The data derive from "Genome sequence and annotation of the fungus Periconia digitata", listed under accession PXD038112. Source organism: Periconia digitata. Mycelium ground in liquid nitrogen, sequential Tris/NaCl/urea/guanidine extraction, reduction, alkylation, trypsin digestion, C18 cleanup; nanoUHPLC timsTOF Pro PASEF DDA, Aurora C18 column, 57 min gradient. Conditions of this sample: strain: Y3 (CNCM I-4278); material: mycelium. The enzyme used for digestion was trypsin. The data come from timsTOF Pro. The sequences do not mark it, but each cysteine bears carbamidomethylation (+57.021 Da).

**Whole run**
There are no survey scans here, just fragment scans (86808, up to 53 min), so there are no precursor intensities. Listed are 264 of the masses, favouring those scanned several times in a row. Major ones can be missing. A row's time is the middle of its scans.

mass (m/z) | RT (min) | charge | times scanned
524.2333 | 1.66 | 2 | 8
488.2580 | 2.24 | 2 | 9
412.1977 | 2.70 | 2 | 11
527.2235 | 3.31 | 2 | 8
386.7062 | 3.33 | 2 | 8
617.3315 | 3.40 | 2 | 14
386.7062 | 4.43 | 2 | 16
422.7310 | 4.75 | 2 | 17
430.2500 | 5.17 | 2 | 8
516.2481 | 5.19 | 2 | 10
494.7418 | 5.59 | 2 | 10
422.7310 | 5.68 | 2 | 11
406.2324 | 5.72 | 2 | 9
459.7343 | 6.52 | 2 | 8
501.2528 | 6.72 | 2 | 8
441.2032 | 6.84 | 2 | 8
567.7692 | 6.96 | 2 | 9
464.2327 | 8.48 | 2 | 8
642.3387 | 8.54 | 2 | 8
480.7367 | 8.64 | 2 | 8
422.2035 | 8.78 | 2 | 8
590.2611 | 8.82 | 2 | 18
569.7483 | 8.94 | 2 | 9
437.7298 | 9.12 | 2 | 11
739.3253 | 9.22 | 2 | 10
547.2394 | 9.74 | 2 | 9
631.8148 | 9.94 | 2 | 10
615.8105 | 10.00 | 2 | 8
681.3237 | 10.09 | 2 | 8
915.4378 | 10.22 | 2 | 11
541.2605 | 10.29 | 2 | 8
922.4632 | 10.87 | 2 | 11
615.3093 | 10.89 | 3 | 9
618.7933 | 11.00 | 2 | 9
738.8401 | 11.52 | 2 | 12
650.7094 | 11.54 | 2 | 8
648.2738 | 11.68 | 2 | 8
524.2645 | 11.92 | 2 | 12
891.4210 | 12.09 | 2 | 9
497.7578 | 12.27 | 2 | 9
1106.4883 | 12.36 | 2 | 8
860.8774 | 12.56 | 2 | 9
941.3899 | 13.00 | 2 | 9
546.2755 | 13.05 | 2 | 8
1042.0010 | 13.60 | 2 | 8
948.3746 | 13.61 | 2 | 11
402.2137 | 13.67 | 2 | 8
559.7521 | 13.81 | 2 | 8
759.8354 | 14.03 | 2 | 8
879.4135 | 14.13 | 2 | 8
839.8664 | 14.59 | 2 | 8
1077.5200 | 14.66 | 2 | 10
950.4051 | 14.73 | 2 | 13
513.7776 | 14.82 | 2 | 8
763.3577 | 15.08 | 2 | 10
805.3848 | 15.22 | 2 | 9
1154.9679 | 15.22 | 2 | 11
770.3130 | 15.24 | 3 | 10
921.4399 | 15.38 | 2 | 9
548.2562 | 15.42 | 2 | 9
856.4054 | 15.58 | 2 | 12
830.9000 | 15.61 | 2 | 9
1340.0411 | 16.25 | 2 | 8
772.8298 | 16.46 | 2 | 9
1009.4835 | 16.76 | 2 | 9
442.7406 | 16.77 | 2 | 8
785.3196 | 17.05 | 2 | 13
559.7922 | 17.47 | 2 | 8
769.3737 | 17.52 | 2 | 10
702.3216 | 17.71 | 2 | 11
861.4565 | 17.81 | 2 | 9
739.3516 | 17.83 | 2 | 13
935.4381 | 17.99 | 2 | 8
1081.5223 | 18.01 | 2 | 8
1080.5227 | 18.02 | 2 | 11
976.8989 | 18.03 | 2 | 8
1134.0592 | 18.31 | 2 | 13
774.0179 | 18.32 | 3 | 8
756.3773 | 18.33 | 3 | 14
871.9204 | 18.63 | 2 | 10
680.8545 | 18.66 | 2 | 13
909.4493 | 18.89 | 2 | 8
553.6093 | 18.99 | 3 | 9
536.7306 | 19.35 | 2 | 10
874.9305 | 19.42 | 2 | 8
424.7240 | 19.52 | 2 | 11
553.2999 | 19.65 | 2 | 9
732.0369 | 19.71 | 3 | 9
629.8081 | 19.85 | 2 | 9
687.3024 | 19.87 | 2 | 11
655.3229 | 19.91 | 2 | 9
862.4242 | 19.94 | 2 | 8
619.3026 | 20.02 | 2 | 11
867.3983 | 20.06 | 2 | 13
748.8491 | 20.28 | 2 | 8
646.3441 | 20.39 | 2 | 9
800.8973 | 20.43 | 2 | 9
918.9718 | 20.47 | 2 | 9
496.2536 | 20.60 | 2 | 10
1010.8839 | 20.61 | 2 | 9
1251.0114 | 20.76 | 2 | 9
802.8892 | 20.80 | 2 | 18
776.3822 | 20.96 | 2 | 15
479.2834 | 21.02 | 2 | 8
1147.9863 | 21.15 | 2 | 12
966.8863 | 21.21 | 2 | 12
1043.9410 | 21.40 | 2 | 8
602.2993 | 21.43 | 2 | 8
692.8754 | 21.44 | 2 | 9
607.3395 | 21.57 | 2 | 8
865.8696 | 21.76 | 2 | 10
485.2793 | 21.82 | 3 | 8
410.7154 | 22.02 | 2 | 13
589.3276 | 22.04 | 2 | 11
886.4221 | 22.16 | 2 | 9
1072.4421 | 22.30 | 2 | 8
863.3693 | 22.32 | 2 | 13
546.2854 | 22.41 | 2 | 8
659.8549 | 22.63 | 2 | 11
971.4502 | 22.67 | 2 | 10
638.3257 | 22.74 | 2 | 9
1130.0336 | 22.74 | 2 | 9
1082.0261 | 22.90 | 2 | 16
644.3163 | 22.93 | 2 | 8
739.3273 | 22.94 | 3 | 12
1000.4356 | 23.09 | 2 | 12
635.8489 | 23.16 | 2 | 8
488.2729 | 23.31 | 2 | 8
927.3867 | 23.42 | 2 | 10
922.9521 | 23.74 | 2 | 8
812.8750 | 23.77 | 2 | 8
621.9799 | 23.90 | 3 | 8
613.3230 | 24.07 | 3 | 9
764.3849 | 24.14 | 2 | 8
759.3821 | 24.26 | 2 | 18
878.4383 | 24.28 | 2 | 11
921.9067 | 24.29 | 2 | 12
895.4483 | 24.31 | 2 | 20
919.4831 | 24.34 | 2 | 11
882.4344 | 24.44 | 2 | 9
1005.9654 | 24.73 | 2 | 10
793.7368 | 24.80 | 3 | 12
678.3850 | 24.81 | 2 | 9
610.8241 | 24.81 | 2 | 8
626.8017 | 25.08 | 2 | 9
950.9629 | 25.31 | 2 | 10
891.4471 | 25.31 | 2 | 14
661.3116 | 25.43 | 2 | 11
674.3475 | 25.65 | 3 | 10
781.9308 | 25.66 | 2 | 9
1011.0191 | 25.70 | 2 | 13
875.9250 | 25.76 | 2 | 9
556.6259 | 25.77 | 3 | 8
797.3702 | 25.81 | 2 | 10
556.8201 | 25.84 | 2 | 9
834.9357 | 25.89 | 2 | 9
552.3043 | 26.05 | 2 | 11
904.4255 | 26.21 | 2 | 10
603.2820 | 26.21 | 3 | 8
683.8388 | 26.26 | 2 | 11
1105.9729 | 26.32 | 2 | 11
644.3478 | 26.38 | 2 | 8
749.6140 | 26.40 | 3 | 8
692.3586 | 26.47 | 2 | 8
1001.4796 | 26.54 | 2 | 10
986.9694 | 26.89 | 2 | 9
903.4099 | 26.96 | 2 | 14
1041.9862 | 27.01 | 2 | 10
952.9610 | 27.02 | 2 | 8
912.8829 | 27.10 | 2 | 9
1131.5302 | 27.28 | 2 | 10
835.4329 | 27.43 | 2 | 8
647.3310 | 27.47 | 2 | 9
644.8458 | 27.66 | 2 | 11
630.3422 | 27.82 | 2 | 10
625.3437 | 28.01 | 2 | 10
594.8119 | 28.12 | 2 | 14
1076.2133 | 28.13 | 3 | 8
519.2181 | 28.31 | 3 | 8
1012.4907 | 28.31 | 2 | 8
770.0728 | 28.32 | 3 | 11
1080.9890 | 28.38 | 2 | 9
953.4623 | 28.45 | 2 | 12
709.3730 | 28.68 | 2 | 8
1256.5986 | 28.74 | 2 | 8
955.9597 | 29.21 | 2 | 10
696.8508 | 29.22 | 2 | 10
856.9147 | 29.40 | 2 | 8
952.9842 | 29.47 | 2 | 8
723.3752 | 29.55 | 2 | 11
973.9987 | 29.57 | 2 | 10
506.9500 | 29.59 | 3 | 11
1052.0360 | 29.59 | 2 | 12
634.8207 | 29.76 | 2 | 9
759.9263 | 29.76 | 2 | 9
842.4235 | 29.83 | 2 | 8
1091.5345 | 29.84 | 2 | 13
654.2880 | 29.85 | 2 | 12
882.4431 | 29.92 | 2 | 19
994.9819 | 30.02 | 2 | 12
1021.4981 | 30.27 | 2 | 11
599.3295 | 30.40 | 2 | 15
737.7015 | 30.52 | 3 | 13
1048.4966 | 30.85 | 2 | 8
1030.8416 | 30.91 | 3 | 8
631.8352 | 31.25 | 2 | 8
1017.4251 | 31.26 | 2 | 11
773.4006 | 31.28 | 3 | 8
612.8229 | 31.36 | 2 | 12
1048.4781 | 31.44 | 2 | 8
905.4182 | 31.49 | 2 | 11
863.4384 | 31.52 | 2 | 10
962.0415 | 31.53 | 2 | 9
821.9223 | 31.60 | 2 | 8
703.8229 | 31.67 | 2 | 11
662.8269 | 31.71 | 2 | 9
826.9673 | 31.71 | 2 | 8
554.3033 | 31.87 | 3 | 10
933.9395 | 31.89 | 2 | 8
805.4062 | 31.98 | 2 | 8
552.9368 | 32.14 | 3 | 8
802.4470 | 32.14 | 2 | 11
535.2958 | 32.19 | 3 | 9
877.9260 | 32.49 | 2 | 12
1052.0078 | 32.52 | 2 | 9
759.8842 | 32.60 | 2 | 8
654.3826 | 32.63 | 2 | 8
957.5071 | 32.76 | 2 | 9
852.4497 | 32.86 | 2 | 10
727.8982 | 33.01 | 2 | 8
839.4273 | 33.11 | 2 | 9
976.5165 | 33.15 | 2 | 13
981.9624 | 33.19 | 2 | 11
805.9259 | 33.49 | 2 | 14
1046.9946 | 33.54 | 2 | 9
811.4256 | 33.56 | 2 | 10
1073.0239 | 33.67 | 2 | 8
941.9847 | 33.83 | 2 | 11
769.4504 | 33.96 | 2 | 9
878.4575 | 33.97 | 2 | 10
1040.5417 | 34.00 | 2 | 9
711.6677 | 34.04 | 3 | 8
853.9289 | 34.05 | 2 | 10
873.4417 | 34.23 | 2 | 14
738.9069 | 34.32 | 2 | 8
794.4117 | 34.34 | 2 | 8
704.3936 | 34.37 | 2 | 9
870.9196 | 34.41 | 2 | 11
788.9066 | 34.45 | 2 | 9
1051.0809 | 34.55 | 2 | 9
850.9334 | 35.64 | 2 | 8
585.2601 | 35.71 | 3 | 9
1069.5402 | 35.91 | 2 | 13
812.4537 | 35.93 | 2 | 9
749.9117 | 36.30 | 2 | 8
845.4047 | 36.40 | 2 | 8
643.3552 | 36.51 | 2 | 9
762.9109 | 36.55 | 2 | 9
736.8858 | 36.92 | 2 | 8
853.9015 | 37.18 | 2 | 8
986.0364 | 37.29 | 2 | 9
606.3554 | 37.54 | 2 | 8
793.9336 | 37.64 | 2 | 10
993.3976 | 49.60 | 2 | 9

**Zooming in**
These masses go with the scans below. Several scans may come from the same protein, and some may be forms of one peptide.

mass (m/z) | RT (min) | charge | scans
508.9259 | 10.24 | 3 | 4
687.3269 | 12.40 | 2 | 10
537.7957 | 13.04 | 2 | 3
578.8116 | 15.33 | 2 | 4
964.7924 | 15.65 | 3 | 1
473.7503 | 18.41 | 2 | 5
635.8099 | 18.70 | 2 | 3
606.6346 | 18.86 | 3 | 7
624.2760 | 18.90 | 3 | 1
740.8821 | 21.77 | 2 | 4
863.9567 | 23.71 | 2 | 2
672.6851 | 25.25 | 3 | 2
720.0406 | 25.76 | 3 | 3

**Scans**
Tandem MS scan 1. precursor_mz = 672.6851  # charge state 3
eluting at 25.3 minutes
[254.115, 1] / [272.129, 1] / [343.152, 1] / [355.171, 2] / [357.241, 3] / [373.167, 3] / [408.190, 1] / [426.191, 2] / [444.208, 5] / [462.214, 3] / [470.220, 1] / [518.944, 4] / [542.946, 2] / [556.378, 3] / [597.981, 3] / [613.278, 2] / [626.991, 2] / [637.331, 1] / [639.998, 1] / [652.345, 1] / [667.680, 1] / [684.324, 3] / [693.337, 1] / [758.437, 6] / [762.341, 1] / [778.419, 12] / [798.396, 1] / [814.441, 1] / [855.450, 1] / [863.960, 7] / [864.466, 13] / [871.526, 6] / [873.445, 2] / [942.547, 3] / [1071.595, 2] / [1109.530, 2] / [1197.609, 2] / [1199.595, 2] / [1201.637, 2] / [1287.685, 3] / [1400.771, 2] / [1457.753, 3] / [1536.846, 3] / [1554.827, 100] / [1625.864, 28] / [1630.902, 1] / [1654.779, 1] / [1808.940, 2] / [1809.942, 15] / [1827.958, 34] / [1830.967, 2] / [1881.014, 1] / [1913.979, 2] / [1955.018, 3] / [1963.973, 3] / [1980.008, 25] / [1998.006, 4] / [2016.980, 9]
What it could be:
1. TSTTAPGLSEEALSDAKPLK 99%
Annotation: 373.167: b4-H2O | 444.208: b5-H2O | 462.214: b5 | 556.378: y5 | 613.278: internal-PGLSEE | 758.437: y7 | 798.396: b9-H2O | 855.450: y17-NH3 2+ | 863.960: y17 2+ | 864.466: y17 2+ isotope | 871.526: y8 | 942.547: y9 | 1071.595: y10 | 1287.685: y12 | 1400.771: y13 | 1554.827: y15 | 1625.864: y16 | 1809.942: y18-H2O | 1827.958: y18

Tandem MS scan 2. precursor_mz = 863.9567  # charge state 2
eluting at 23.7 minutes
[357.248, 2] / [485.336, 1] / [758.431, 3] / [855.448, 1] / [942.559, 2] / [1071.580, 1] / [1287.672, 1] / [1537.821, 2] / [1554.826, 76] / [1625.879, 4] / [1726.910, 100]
Against scan 1, the neutral mass is about 289.13 Da lighter. The peaks in common include that scan's y7, y9, y12, y15 and y16.
What it could be:
1. TAPGLSEEALSDAKPLK 90%
Annotation: 357.248: y3 | 485.336: y4 | 758.431: y7 | 855.448: parent-NH3 2+ | 942.559: y9 | 1287.672: y12 | 1537.821: y15-NH3 | 1554.826: y15 | 1625.879: y16 | 1726.910: parent

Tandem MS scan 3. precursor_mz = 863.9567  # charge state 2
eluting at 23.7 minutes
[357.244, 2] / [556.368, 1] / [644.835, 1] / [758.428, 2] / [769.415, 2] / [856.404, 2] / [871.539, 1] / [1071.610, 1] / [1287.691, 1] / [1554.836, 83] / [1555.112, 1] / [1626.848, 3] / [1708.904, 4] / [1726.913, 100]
The same precursor as scan 2 and at about the same time. The peaks in common include that scan's y3, y7, y12 and y15.
What it could be:
1. TAPGLSEEALSDAKPLK 90%
Annotation: 357.244: y3 | 758.428: y7 | 769.415: y15-NH3 2+ | 856.404: b9 | 871.539: y8 | 1071.610: y10 | 1287.691: y12 | 1554.836: y15 | 1726.913: parent

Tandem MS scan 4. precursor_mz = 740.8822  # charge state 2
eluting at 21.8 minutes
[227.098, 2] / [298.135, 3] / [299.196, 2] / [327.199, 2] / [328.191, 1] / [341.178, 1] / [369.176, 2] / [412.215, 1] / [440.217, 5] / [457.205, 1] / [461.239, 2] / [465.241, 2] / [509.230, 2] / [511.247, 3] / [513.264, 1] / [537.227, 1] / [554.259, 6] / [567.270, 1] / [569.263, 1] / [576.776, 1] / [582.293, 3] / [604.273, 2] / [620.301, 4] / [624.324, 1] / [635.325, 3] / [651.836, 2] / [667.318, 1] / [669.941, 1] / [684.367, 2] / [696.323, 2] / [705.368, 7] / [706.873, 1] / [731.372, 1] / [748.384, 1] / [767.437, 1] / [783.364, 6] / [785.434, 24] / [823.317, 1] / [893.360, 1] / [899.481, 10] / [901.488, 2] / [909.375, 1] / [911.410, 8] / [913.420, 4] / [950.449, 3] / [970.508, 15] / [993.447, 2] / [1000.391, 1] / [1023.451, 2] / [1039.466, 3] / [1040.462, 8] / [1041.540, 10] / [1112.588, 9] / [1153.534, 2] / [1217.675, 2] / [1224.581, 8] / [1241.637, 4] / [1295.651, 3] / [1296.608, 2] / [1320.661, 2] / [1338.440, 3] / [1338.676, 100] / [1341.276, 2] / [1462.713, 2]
What it could be:
1. AAPEAAANPEAVIEK 99%
Annotation: 298.135: internal-APE | 341.178: a4 | 369.176: b4 | 412.215: a5 | 440.217: b5 | 511.247: b6 | 582.293: b7 | 696.323: b8 | 705.368: y14 2+ | 767.437: y7-H2O | 785.434: y7 | 899.481: y8 | 970.508: y9 | 993.447: b11 | 1041.540: y10 | 1112.588: y11 | 1224.581: y12-NH3 | 1241.637: y12 | 1320.661: y13-H2O | 1338.676: y13

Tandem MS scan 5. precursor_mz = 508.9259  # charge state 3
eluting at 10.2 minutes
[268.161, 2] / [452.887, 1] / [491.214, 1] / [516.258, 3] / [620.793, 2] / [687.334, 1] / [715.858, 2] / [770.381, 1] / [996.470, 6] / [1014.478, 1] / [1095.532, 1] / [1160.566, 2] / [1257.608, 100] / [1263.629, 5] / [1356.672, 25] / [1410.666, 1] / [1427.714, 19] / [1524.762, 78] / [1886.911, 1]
What it could be:
1. PAVPETSRPVNDSR 99%
Annotation: 268.161: b3 | 491.214: y4 | 516.258: y9 2+ | 620.793: y11-NH3 2+ | 687.334: y6 | 1014.478: y9-NH3 | 1160.566: y10 | 1257.608: y11 | 1263.629: b12 | 1356.672: y12 | 1410.666: y13-NH3 | 1427.714: y13 | 1524.762: parent

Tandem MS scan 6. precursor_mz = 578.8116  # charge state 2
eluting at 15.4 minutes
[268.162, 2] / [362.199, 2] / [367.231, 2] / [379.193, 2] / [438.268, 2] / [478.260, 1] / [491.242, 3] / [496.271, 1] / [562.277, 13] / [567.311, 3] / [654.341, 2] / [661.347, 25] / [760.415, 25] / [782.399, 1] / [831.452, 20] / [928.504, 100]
What it could be:
1. EVPAVVAESQK 99%
Annotation: 268.162: internal-VPA | 362.199: y3 | 367.231: internal-VPAV | 379.193: b4-H2O | 438.268: internal-PAVVA | 478.260: b5-H2O | 491.242: y4 | 496.271: b5 | 562.277: y5 | 567.311: internal-PAVVAE | 661.347: y6 | 760.415: y7 | 831.452: y8 | 928.504: y9

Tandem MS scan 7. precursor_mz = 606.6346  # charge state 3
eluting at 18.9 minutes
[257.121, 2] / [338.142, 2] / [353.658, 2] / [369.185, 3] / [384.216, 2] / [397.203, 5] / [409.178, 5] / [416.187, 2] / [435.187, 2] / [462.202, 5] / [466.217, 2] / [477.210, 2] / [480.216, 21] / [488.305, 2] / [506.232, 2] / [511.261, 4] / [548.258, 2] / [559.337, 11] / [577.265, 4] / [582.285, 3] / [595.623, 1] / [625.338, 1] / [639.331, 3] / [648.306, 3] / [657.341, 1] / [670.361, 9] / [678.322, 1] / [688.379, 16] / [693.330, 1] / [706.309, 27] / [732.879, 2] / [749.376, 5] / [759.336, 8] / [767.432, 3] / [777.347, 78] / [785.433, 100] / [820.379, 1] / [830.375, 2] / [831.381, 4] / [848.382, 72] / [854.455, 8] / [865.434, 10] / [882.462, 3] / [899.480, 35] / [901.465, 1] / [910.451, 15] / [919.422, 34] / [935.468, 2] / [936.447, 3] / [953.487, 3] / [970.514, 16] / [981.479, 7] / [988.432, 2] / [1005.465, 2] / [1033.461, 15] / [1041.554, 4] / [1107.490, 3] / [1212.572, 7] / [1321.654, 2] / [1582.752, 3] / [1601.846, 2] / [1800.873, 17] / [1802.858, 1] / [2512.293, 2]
Relative to scan 4, this peptide measures about 337.13 Da heavier. Recurring here: scan 4's y7, y8, y9 and y10. Shifted by that mass: scan 4's b4 to 706.309 (b7 here), b5 to 777.347 (b8 here), b6 to 848.382 (b9 here), b7 to 919.422 (b10 here), b8 to 1033.461 (b11 here).
What it could be:
1. EAHAAPEAAANPEAVIEK 99%
Annotation: 257.121: internal-AAN | 338.142: b3 | 353.658: b7 2+ | 384.216: y7-H2O 2+ | 397.203: internal-PEAV | 409.178: b4 | 462.202: b5-H2O | 480.216: b5 | 488.305: y4 | 559.337: y5 | 577.265: b6 | 639.331: internal-PEAVIE | 670.361: y6-H2O | 688.379: y6 | 706.309: b7 | 759.336: b8-H2O | 767.432: y7-H2O | 777.347: b8 | 785.433: y7 | 830.375: b9-H2O | 848.382: b9 | 882.462: y8-NH3 | 899.480: y8 | 919.422: b10 | 953.487: y9-NH3 | 970.514: y9 | 1005.465: a11 | 1033.461: b11 | 1041.554: y10 | 1321.654: y13-NH3

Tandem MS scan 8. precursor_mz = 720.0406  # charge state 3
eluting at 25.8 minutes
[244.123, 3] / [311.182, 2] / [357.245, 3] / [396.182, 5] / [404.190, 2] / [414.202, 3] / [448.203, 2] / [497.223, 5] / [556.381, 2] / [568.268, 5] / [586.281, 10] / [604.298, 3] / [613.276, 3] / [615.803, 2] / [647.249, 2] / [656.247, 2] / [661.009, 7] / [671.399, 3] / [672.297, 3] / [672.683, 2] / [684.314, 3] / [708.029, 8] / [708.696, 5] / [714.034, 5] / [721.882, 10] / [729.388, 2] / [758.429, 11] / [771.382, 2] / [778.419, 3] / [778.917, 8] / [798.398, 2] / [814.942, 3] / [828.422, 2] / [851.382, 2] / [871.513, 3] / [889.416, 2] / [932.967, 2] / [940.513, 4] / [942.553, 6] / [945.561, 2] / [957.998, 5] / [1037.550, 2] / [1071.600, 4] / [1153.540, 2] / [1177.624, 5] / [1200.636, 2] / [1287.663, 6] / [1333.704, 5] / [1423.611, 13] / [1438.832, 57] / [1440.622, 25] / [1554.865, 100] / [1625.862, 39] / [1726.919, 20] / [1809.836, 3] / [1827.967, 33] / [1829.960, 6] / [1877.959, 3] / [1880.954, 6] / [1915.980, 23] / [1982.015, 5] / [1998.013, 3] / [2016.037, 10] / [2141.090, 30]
Relative to scan 1, the neutral mass is about 142.07 Da heavier. Recurring here: scan 1's y5, y7, y8, y9, y10, y12, y16 and y18.
What it could be:
1. AATSTTAPGLSEEALSDAKPLK 99%
Annotation: 244.123: b3 | 357.245: y3 | 414.202: b5-H2O | 556.381: y5 | 586.281: b7-H2O | 604.298: b7 | 613.276: internal-PGLSEE | 671.399: y6 | 672.683: y20 3+ | 714.034: parent-H2O 3+ | 729.388: y14 2+ | 758.429: y7 | 871.513: y8 | 942.553: y9 | 957.998: y19 2+ | 1071.600: y10 | 1200.636: y11 | 1287.663: y12 | 1554.865: y15 | 1625.862: y16 | 1726.919: y17 | 1827.967: y18 | 1880.954: b20-H2O | 1998.013: y20-H2O | 2016.037: y20

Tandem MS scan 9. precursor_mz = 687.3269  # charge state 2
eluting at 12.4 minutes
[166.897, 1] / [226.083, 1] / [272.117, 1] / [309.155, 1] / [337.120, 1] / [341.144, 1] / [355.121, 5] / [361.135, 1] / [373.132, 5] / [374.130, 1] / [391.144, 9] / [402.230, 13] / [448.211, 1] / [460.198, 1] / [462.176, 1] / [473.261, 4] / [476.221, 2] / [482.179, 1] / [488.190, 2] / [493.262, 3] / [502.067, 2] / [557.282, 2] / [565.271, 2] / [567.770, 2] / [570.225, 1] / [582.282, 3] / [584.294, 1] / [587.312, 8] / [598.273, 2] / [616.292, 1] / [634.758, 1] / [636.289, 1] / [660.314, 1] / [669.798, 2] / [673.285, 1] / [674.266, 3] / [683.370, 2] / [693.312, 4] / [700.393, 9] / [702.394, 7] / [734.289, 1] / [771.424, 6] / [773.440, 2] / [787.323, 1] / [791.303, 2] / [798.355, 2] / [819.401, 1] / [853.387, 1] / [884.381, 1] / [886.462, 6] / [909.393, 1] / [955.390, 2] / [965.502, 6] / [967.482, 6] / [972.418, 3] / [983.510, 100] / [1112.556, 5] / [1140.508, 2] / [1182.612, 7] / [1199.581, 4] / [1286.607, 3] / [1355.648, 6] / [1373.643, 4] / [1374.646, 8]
What it could be:
1. SSSEPDALNAPASK 99%
Annotation: 373.132: b4-H2O | 391.144: b4 | 402.230: y4 | 460.198: a5 | 473.261: y5 | 488.190: b5 | 582.282: internal-PDALNA | 587.312: y6 | 674.266: b7 | 683.370: y7-NH3 | 700.393: y7 | 771.424: y8 | 886.462: y9 | 955.390: b10-NH3 | 965.502: y10-H2O | 972.418: b10 | 983.510: y10 | 1112.556: y11 | 1140.508: b12 | 1199.581: y12 | 1286.607: y13 | 1373.643: parent

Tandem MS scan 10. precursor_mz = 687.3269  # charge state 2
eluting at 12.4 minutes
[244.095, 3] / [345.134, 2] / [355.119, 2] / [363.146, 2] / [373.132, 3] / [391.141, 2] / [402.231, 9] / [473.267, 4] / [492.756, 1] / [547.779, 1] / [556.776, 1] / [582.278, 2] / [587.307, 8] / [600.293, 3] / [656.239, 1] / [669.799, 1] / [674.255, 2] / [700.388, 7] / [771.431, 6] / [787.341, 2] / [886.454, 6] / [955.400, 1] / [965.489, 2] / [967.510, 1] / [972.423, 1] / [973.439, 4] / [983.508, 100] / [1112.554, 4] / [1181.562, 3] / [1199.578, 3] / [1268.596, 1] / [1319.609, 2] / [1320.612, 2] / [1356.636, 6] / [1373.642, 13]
Same precursor as scan 9 and at about the same time. Recurring here: scan 9's y5, y6, y7, y8, y9, y10, y11 and y12.
What it could be:
1. SSSEPDALNAPASK 99%
Annotation: 244.095: b3-H2O | 363.146: a4 | 373.132: b4-H2O | 391.141: b4 | 402.231: y4 | 473.267: y5 | 547.779: y11-H2O 2+ | 556.776: y11 2+ | 582.278: internal-PDALNA | 587.307: y6 | 600.293: y12 2+ | 656.239: b7-H2O | 674.255: b7 | 700.388: y7 | 771.431: y8 | 787.341: b8 | 886.454: y9 | 955.400: b10-NH3 | 965.489: y10-H2O | 972.423: b10 | 983.508: y10 | 1112.554: y11 | 1181.562: y12-H2O | 1199.578: y12 | 1268.596: y13-H2O | 1373.642: parent

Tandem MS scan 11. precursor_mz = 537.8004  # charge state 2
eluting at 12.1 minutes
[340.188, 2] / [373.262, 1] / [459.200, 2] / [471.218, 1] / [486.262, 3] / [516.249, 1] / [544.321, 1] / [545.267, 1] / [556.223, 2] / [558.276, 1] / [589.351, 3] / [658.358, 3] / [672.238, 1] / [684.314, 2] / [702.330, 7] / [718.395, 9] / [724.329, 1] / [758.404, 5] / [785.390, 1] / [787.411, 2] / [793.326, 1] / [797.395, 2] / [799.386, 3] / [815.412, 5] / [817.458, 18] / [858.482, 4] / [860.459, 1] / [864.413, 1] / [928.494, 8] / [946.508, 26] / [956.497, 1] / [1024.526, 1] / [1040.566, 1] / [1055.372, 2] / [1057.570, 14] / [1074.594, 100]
What it could be:
1. KEVESELLK 99%
Annotation: 340.188: b3-NH3 | 486.262: b4 | 589.351: y5 | 684.314: b6-H2O | 702.330: b6 | 718.395: y6 | 787.411: a7 | 797.395: b7-H2O | 815.412: b7 | 817.458: y7 | 928.494: b8 | 946.508: y8 | 1074.594: parent

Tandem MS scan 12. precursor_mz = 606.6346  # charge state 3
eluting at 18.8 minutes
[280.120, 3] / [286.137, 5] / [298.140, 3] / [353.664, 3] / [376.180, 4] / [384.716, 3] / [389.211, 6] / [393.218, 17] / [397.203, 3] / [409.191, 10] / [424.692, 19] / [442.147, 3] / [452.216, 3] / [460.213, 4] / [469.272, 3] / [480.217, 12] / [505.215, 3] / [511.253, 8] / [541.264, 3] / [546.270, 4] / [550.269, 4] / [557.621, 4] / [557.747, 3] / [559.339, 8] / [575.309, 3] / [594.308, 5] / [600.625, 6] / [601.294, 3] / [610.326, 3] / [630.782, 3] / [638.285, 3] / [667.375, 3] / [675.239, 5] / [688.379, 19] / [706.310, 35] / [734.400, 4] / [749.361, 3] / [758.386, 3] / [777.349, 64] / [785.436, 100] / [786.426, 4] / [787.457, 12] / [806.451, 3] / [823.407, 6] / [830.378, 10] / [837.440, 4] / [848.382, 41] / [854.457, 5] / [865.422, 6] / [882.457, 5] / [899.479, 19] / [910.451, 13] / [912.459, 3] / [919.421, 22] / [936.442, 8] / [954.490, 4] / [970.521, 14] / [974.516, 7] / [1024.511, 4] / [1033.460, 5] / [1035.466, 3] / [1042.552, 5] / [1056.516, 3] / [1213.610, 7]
The same precursor as scan 7 and at about the same time. The peaks in common include that scan's b9, b10, b11, y5, y6, y7, y8 and y9.
What it could be:
1. EAHAAPEAAANPEAVIEK 98%
Annotation: 298.140: internal-APE | 353.664: b7 2+ | 393.218: y7 2+ | 397.203: internal-PEAV | 424.692: b9 2+ | 460.213: b10 2+ | 480.217: b5 | 559.339: y5 | 600.625: parent-H2O 3+ | 688.379: y6 | 706.310: b7 | 777.349: b8 | 785.436: y7 | 830.378: b9-H2O | 848.382: b9 | 882.457: y8-NH3 | 899.479: y8 | 919.421: b10 | 970.521: y9 | 1024.511: y10-NH3 | 1033.460: b11

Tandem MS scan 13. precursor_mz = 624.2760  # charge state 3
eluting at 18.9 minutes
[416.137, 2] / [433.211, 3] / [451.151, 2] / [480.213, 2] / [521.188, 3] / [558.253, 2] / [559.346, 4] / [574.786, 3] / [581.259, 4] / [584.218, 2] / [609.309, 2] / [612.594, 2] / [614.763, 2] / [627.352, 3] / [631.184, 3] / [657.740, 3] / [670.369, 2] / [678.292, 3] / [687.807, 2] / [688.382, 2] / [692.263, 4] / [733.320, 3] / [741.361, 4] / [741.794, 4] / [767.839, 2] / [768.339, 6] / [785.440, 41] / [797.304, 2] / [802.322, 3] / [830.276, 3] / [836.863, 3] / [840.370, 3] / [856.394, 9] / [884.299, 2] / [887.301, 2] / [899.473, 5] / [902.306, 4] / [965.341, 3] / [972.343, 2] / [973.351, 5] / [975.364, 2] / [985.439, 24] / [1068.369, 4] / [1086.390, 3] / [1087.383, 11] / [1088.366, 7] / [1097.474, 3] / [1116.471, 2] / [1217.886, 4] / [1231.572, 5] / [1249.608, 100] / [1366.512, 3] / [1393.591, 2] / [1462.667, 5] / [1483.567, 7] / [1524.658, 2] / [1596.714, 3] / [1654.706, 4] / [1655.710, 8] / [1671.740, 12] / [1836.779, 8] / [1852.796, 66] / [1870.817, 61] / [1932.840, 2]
Compared with scan 7, this peptide measures about 52.92 Da heavier. Recurring here: scan 7's b5, y5, y6, y7 and y8. Shifted by that mass: scan 7's b8 to 830.276, b10 to 972.343, b11 to 1086.390.
What it could be:
1. EAHAAPEAAANPEAVIEK, carrying an iron(III) ion in place of three protons (+52.911 Da) at an undetermined site 90%
Annotation: 451.151: b9 2+ | 480.213: b5 | 559.346: y5 | 581.259: y17 3+ | 670.369: y6-H2O | 688.382: y6 | 692.263: b14 2+ | 741.794: b15 2+ | 785.440: y7 | 830.276: b8 | 899.473: y8 | 972.343: b10 | 1068.369: b11-H2O | 1086.390: b11 | 1366.512: b14-NH3 | 1462.667: y14 | 1870.817: parent

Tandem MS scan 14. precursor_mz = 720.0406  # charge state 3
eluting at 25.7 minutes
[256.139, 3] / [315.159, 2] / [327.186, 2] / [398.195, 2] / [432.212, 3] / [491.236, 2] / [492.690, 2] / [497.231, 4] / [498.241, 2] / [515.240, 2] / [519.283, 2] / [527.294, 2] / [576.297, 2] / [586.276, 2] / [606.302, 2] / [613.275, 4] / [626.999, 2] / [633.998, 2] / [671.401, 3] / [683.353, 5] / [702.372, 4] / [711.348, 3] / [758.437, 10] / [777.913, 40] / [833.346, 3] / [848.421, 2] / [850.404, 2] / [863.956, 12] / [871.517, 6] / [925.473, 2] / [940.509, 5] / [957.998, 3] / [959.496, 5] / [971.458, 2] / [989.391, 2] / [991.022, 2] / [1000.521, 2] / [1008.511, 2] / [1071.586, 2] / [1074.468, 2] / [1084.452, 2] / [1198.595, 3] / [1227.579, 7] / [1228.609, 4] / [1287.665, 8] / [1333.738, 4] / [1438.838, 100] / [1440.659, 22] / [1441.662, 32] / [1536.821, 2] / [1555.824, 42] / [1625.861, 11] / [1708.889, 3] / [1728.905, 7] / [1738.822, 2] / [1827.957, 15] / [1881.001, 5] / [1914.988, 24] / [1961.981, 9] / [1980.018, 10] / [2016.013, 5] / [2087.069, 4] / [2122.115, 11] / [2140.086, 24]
The same precursor as scan 8 and at about the same time. Recurring here: that scan's y7, y8, y10, y12, y16, y18, y19 2+ and y20.
What it could be:
1. AATSTTAPGLSEEALSDAKPLK 99%
Annotation: 515.240: b6-H2O | 527.294: y10-H2O 2+ | 586.276: b7-H2O | 613.275: internal-PGLSEE | 671.401: y6 | 758.437: y7 | 777.913: y15 2+ | 863.956: y17 2+ | 871.517: y8 | 957.998: y19 2+ | 1008.511: y20 2+ | 1071.586: y10 | 1287.665: y12 | 1536.821: y15-H2O | 1625.861: y16 | 1708.889: y17-H2O | 1827.957: y18 | 1914.988: y19 | 2016.013: y20 | 2087.069: y21

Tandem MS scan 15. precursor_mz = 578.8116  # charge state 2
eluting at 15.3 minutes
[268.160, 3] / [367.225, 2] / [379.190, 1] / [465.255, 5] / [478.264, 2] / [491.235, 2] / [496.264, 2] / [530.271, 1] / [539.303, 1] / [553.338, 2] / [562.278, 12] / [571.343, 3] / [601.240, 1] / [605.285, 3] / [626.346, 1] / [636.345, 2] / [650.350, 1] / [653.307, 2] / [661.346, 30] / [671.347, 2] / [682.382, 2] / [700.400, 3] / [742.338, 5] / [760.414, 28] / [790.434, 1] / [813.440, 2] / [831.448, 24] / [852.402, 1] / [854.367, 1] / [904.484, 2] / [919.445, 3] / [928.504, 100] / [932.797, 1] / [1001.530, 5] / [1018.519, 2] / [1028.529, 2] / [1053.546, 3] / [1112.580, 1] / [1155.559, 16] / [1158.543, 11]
Same precursor as scan 6 and at about the same time. Shared peaks include that scan's y5, y6, y7, y8 and y9.
What it could be:
1. EVPAVVAESQK 99%
Annotation: 379.190: b4-H2O | 478.264: b5-H2O | 562.278: y5 | 661.346: y6 | 760.414: y7 | 813.440: y8-H2O | 831.448: y8 | 928.504: y9

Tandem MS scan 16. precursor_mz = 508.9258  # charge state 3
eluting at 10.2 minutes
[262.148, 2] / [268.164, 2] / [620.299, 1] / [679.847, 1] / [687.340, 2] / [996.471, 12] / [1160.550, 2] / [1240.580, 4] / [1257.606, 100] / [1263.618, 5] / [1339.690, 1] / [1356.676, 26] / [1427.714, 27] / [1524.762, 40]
Same precursor as scan 5 and at about the same time. The peaks in common include that scan's b3, b12, y6, y10, y11, y12 and y13.
What it could be:
1. PAVPETSRPVNDSR 90%
Annotation: 262.148: y2 | 268.164: b3 | 620.299: y11-H2O 2+ | 687.340: y6 | 1160.550: y10 | 1240.580: y11-NH3 | 1257.606: y11 | 1263.618: b12 | 1356.676: y12 | 1427.714: y13 | 1524.762: parent

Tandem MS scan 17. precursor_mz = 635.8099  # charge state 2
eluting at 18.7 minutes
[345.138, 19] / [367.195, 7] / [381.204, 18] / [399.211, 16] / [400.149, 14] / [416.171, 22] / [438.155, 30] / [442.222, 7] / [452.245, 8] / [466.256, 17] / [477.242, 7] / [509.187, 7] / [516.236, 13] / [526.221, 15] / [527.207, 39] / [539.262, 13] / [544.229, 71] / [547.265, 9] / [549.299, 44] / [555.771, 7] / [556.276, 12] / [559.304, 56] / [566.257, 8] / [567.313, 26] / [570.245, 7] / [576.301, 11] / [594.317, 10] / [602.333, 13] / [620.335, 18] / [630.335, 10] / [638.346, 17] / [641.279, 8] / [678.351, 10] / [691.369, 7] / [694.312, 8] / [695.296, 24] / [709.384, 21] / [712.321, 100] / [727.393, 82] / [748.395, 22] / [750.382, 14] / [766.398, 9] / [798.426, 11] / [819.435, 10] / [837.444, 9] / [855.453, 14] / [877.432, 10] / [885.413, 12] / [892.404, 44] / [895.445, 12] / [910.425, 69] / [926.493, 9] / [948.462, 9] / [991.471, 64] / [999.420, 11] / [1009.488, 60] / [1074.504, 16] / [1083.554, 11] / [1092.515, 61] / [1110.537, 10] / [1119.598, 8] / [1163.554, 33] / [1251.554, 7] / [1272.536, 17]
What it could be:
1. TNEAGAPAPTVTAA 99%
Annotation: 345.138: b3 | 367.195: internal-PAPT | 416.171: b4 | 516.236: a6 | 526.221: b6-H2O | 527.207: b6-NH3 | 544.229: b6 | 559.304: y6 | 567.313: internal-PAPTVT | 630.335: y7 | 641.279: b7 | 694.312: b8-H2O | 695.296: b8-NH3 | 709.384: y8-H2O | 712.321: b8 | 727.393: y8 | 798.426: y9 | 837.444: y10-H2O | 855.453: y10 | 892.404: b10-H2O | 910.425: b10 | 926.493: y11 | 991.471: b11-H2O | 1009.488: b11 | 1092.515: b12-H2O | 1110.537: b12 | 1163.554: b13-H2O

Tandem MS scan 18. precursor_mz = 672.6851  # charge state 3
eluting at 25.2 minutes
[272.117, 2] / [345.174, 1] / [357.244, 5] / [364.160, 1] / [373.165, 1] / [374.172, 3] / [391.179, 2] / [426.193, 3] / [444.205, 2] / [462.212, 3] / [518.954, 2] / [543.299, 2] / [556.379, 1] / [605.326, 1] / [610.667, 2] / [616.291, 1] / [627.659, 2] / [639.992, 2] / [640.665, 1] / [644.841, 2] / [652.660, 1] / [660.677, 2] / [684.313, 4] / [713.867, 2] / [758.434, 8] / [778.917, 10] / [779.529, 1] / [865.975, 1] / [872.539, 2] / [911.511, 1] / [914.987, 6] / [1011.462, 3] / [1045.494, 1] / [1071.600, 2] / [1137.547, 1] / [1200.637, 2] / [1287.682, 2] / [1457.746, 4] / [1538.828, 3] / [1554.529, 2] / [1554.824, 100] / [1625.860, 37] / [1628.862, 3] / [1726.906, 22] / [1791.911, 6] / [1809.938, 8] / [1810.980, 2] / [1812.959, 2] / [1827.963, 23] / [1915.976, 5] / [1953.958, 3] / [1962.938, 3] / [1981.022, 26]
Same precursor as scan 1 and at about the same time. Shared peaks include that scan's b5, y5, y7, y10, y12, y15, y16 and y18.
What it could be:
1. TSTTAPGLSEEALSDAKPLK 99%
Annotation: 272.117: b3-H2O | 357.244: y3 | 373.165: b4-H2O | 391.179: b4 | 444.205: b5-H2O | 462.212: b5 | 556.379: y5 | 616.291: b7 | 758.434: y7 | 1071.600: y10 | 1200.637: y11 | 1287.682: y12 | 1457.746: y14 | 1554.824: y15 | 1625.860: y16 | 1726.906: y17 | 1809.938: y18-H2O | 1827.963: y18

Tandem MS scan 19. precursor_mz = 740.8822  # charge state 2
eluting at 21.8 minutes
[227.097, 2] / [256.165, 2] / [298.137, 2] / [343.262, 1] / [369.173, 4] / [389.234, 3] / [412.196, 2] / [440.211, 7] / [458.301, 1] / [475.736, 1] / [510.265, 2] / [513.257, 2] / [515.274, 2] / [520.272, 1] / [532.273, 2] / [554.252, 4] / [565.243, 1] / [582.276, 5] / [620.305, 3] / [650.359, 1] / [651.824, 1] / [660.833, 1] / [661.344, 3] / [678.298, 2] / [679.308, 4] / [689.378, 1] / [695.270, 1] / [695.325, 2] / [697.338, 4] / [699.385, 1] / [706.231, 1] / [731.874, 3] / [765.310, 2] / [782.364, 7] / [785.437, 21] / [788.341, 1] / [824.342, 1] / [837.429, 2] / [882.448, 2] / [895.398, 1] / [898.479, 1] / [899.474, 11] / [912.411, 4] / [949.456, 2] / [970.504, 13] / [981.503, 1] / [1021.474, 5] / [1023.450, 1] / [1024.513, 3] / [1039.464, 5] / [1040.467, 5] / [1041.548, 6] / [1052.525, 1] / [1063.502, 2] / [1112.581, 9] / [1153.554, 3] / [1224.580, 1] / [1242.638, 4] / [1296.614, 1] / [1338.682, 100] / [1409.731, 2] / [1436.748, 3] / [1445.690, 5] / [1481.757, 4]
The same precursor as scan 4 and at about the same time. Shared peaks include scan 4's b4, b5, y7, y8, y9, y10, y11 and y13.
What it could be:
1. AAPEAAANPEAVIEK 99%
Annotation: 298.137: internal-APE | 369.173: b4 | 389.234: y3 | 440.211: b5 | 554.252: internal-PEAAAN | 582.276: b7 | 660.833: y13-H2O 2+ | 679.308: b8-NH3 | 731.874: parent-H2O 2+ | 785.437: y7 | 882.448: y8-NH3 | 899.474: y8 | 970.504: y9 | 1024.513: y10-NH3 | 1041.548: y10 | 1112.581: y11 | 1224.580: y12-NH3 | 1338.682: y13 | 1409.731: y14

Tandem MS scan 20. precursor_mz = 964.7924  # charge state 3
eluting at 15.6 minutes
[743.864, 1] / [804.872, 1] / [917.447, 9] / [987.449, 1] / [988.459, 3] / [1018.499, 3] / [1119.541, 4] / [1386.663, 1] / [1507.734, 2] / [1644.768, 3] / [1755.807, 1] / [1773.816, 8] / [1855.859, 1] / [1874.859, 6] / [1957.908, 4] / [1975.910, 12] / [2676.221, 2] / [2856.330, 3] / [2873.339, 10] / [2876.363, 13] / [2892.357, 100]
What it could be:
1. SKPMTNAEQPTVTTGTETTPADTTSTPK 90%
Annotation: 743.864: b14 2+ | 804.872: y16 2+ | 917.447: y9 | 987.449: b9 | 988.459: b19 2+ | 1018.499: y10 | 1119.541: y11 | 1644.768: b16 | 1755.807: b17-H2O | 1773.816: b17 | 1874.859: b18 | 1957.908: b19-H2O | 1975.910: b19 | 2892.357: parent

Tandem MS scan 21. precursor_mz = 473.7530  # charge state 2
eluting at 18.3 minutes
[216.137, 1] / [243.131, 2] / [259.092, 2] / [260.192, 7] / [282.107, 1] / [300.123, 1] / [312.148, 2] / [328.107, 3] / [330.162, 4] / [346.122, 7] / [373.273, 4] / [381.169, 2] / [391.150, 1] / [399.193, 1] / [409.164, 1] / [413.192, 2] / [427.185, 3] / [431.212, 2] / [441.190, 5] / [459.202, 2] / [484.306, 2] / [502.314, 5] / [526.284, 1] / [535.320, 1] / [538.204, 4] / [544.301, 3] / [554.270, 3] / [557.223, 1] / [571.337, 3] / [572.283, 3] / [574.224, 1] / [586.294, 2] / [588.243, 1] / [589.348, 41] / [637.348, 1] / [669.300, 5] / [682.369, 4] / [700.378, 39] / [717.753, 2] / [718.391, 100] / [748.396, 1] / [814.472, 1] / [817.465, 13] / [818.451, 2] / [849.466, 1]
Compared with scan 11, the neutral mass is about 128.09 Da lighter. The peaks in common include scan 11's y5, y6 and y7. Moved by the same mass: scan 11's b6 to 574.224 (b5 here).
What it could be:
1. EVESELLK 95%
Annotation: 243.131: internal-EL | 260.192: y2 | 328.107: internal-ESE-H2O | 330.162: a3 | 346.122: internal-ESE | 373.273: y3 | 427.185: b4-H2O | 459.202: internal-ESEL | 484.306: y4-H2O | 502.314: y4 | 571.337: y5-H2O | 574.224: b5 | 589.348: y5 | 669.300: b6-H2O | 700.378: y6-H2O | 718.391: y6 | 817.465: y7

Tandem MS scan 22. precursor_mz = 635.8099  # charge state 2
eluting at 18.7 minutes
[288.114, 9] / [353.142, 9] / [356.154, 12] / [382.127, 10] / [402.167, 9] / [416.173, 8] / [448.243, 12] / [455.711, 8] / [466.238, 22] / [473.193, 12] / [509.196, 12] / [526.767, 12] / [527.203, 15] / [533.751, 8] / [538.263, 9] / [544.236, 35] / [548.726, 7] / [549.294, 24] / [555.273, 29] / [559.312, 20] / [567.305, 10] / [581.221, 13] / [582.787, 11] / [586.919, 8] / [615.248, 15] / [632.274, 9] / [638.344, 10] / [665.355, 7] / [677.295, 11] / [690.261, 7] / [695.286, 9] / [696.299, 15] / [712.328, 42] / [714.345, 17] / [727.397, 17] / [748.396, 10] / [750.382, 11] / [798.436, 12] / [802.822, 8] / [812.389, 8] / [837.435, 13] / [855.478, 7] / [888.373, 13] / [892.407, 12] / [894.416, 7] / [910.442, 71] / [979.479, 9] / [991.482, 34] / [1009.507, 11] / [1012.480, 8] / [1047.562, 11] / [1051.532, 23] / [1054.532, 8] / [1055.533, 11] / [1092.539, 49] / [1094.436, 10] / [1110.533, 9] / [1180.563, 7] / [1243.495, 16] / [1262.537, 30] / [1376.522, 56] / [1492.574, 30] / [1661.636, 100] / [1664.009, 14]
Same precursor as scan 17 and at about the same time. Shared peaks include that scan's b6, b8, b10, b11, b12, y6, y8 and y9.
What it could be:
1. TNEAGAPAPTVTAA 99%
Annotation: 416.173: b4 | 473.193: b5 | 527.203: b6-NH3 | 544.236: b6 | 559.312: y6 | 695.286: b8-NH3 | 712.328: b8 | 727.397: y8 | 798.436: y9 | 837.435: y10-H2O | 892.407: b10-H2O | 910.442: b10 | 991.482: b11-H2O | 1009.507: b11 | 1055.533: y12 | 1092.539: b12-H2O | 1110.533: b12

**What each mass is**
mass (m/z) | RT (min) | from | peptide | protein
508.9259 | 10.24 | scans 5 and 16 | PAVPETSRPVNDSR | AMP-activated protein kinase glycogen-binding domain-containing protein (A0A9W4USU9)
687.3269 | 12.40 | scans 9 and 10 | SSSEPDALNAPASK | AMP-activated protein kinase glycogen-binding domain-containing protein (A0A9W4USU9)
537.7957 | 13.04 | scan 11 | KEVESELLK | AMP-activated protein kinase glycogen-binding domain-containing protein (A0A9W4USU9)
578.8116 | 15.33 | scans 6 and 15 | EVPAVVAESQK | AMP-activated protein kinase glycogen-binding domain-containing protein (A0A9W4USU9)
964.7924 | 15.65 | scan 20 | SKPMTNAEQPTVTTGTETTPADTTSTPK | AMP-activated protein kinase glycogen-binding domain-containing protein (A0A9W4USU9)
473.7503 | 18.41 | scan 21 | EVESELLK | AMP-activated protein kinase glycogen-binding domain-containing protein (A0A9W4USU9)
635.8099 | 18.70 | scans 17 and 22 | TNEAGAPAPTVTAA | AMP-activated protein kinase glycogen-binding domain-containing protein (A0A9W4USU9)
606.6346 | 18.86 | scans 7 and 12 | EAHAAPEAAANPEAVIEK | AMP-activated protein kinase glycogen-binding domain-containing protein (A0A9W4USU9)
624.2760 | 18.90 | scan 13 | EAHAAPEAAANPEAVIEK and an iron(III) ion in place of three protons (+52.911 Da), position not fixed by the fragments | AMP-activated protein kinase glycogen-binding domain-containing protein (A0A9W4USU9)
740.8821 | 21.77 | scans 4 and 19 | AAPEAAANPEAVIEK | AMP-activated protein kinase glycogen-binding domain-containing protein (A0A9W4USU9)
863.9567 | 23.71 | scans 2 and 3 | TAPGLSEEALSDAKPLK | AMP-activated protein kinase glycogen-binding domain-containing protein (A0A9W4USU9)
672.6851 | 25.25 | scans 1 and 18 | TSTTAPGLSEEALSDAKPLK | AMP-activated protein kinase glycogen-binding domain-containing protein (A0A9W4USU9)
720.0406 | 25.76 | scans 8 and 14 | AATSTTAPGLSEEALSDAKPLK | AMP-activated protein kinase glycogen-binding domain-containing protein (A0A9W4USU9)

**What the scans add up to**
- Scans 1, 2, 3, 4, 5, 6, 7, 8, 9, 10, 11, 12, 13, 14, 15, 16, 17, 18, 19, 20, 21 and 22: 12 peptides of AMP-activated protein kinase glycogen-binding domain-containing protein (PDIGIT_LOCUS15635, A0A9W4USU9). These scans cover residues 671-708, 713-774 and 780-807 of its 845 residues.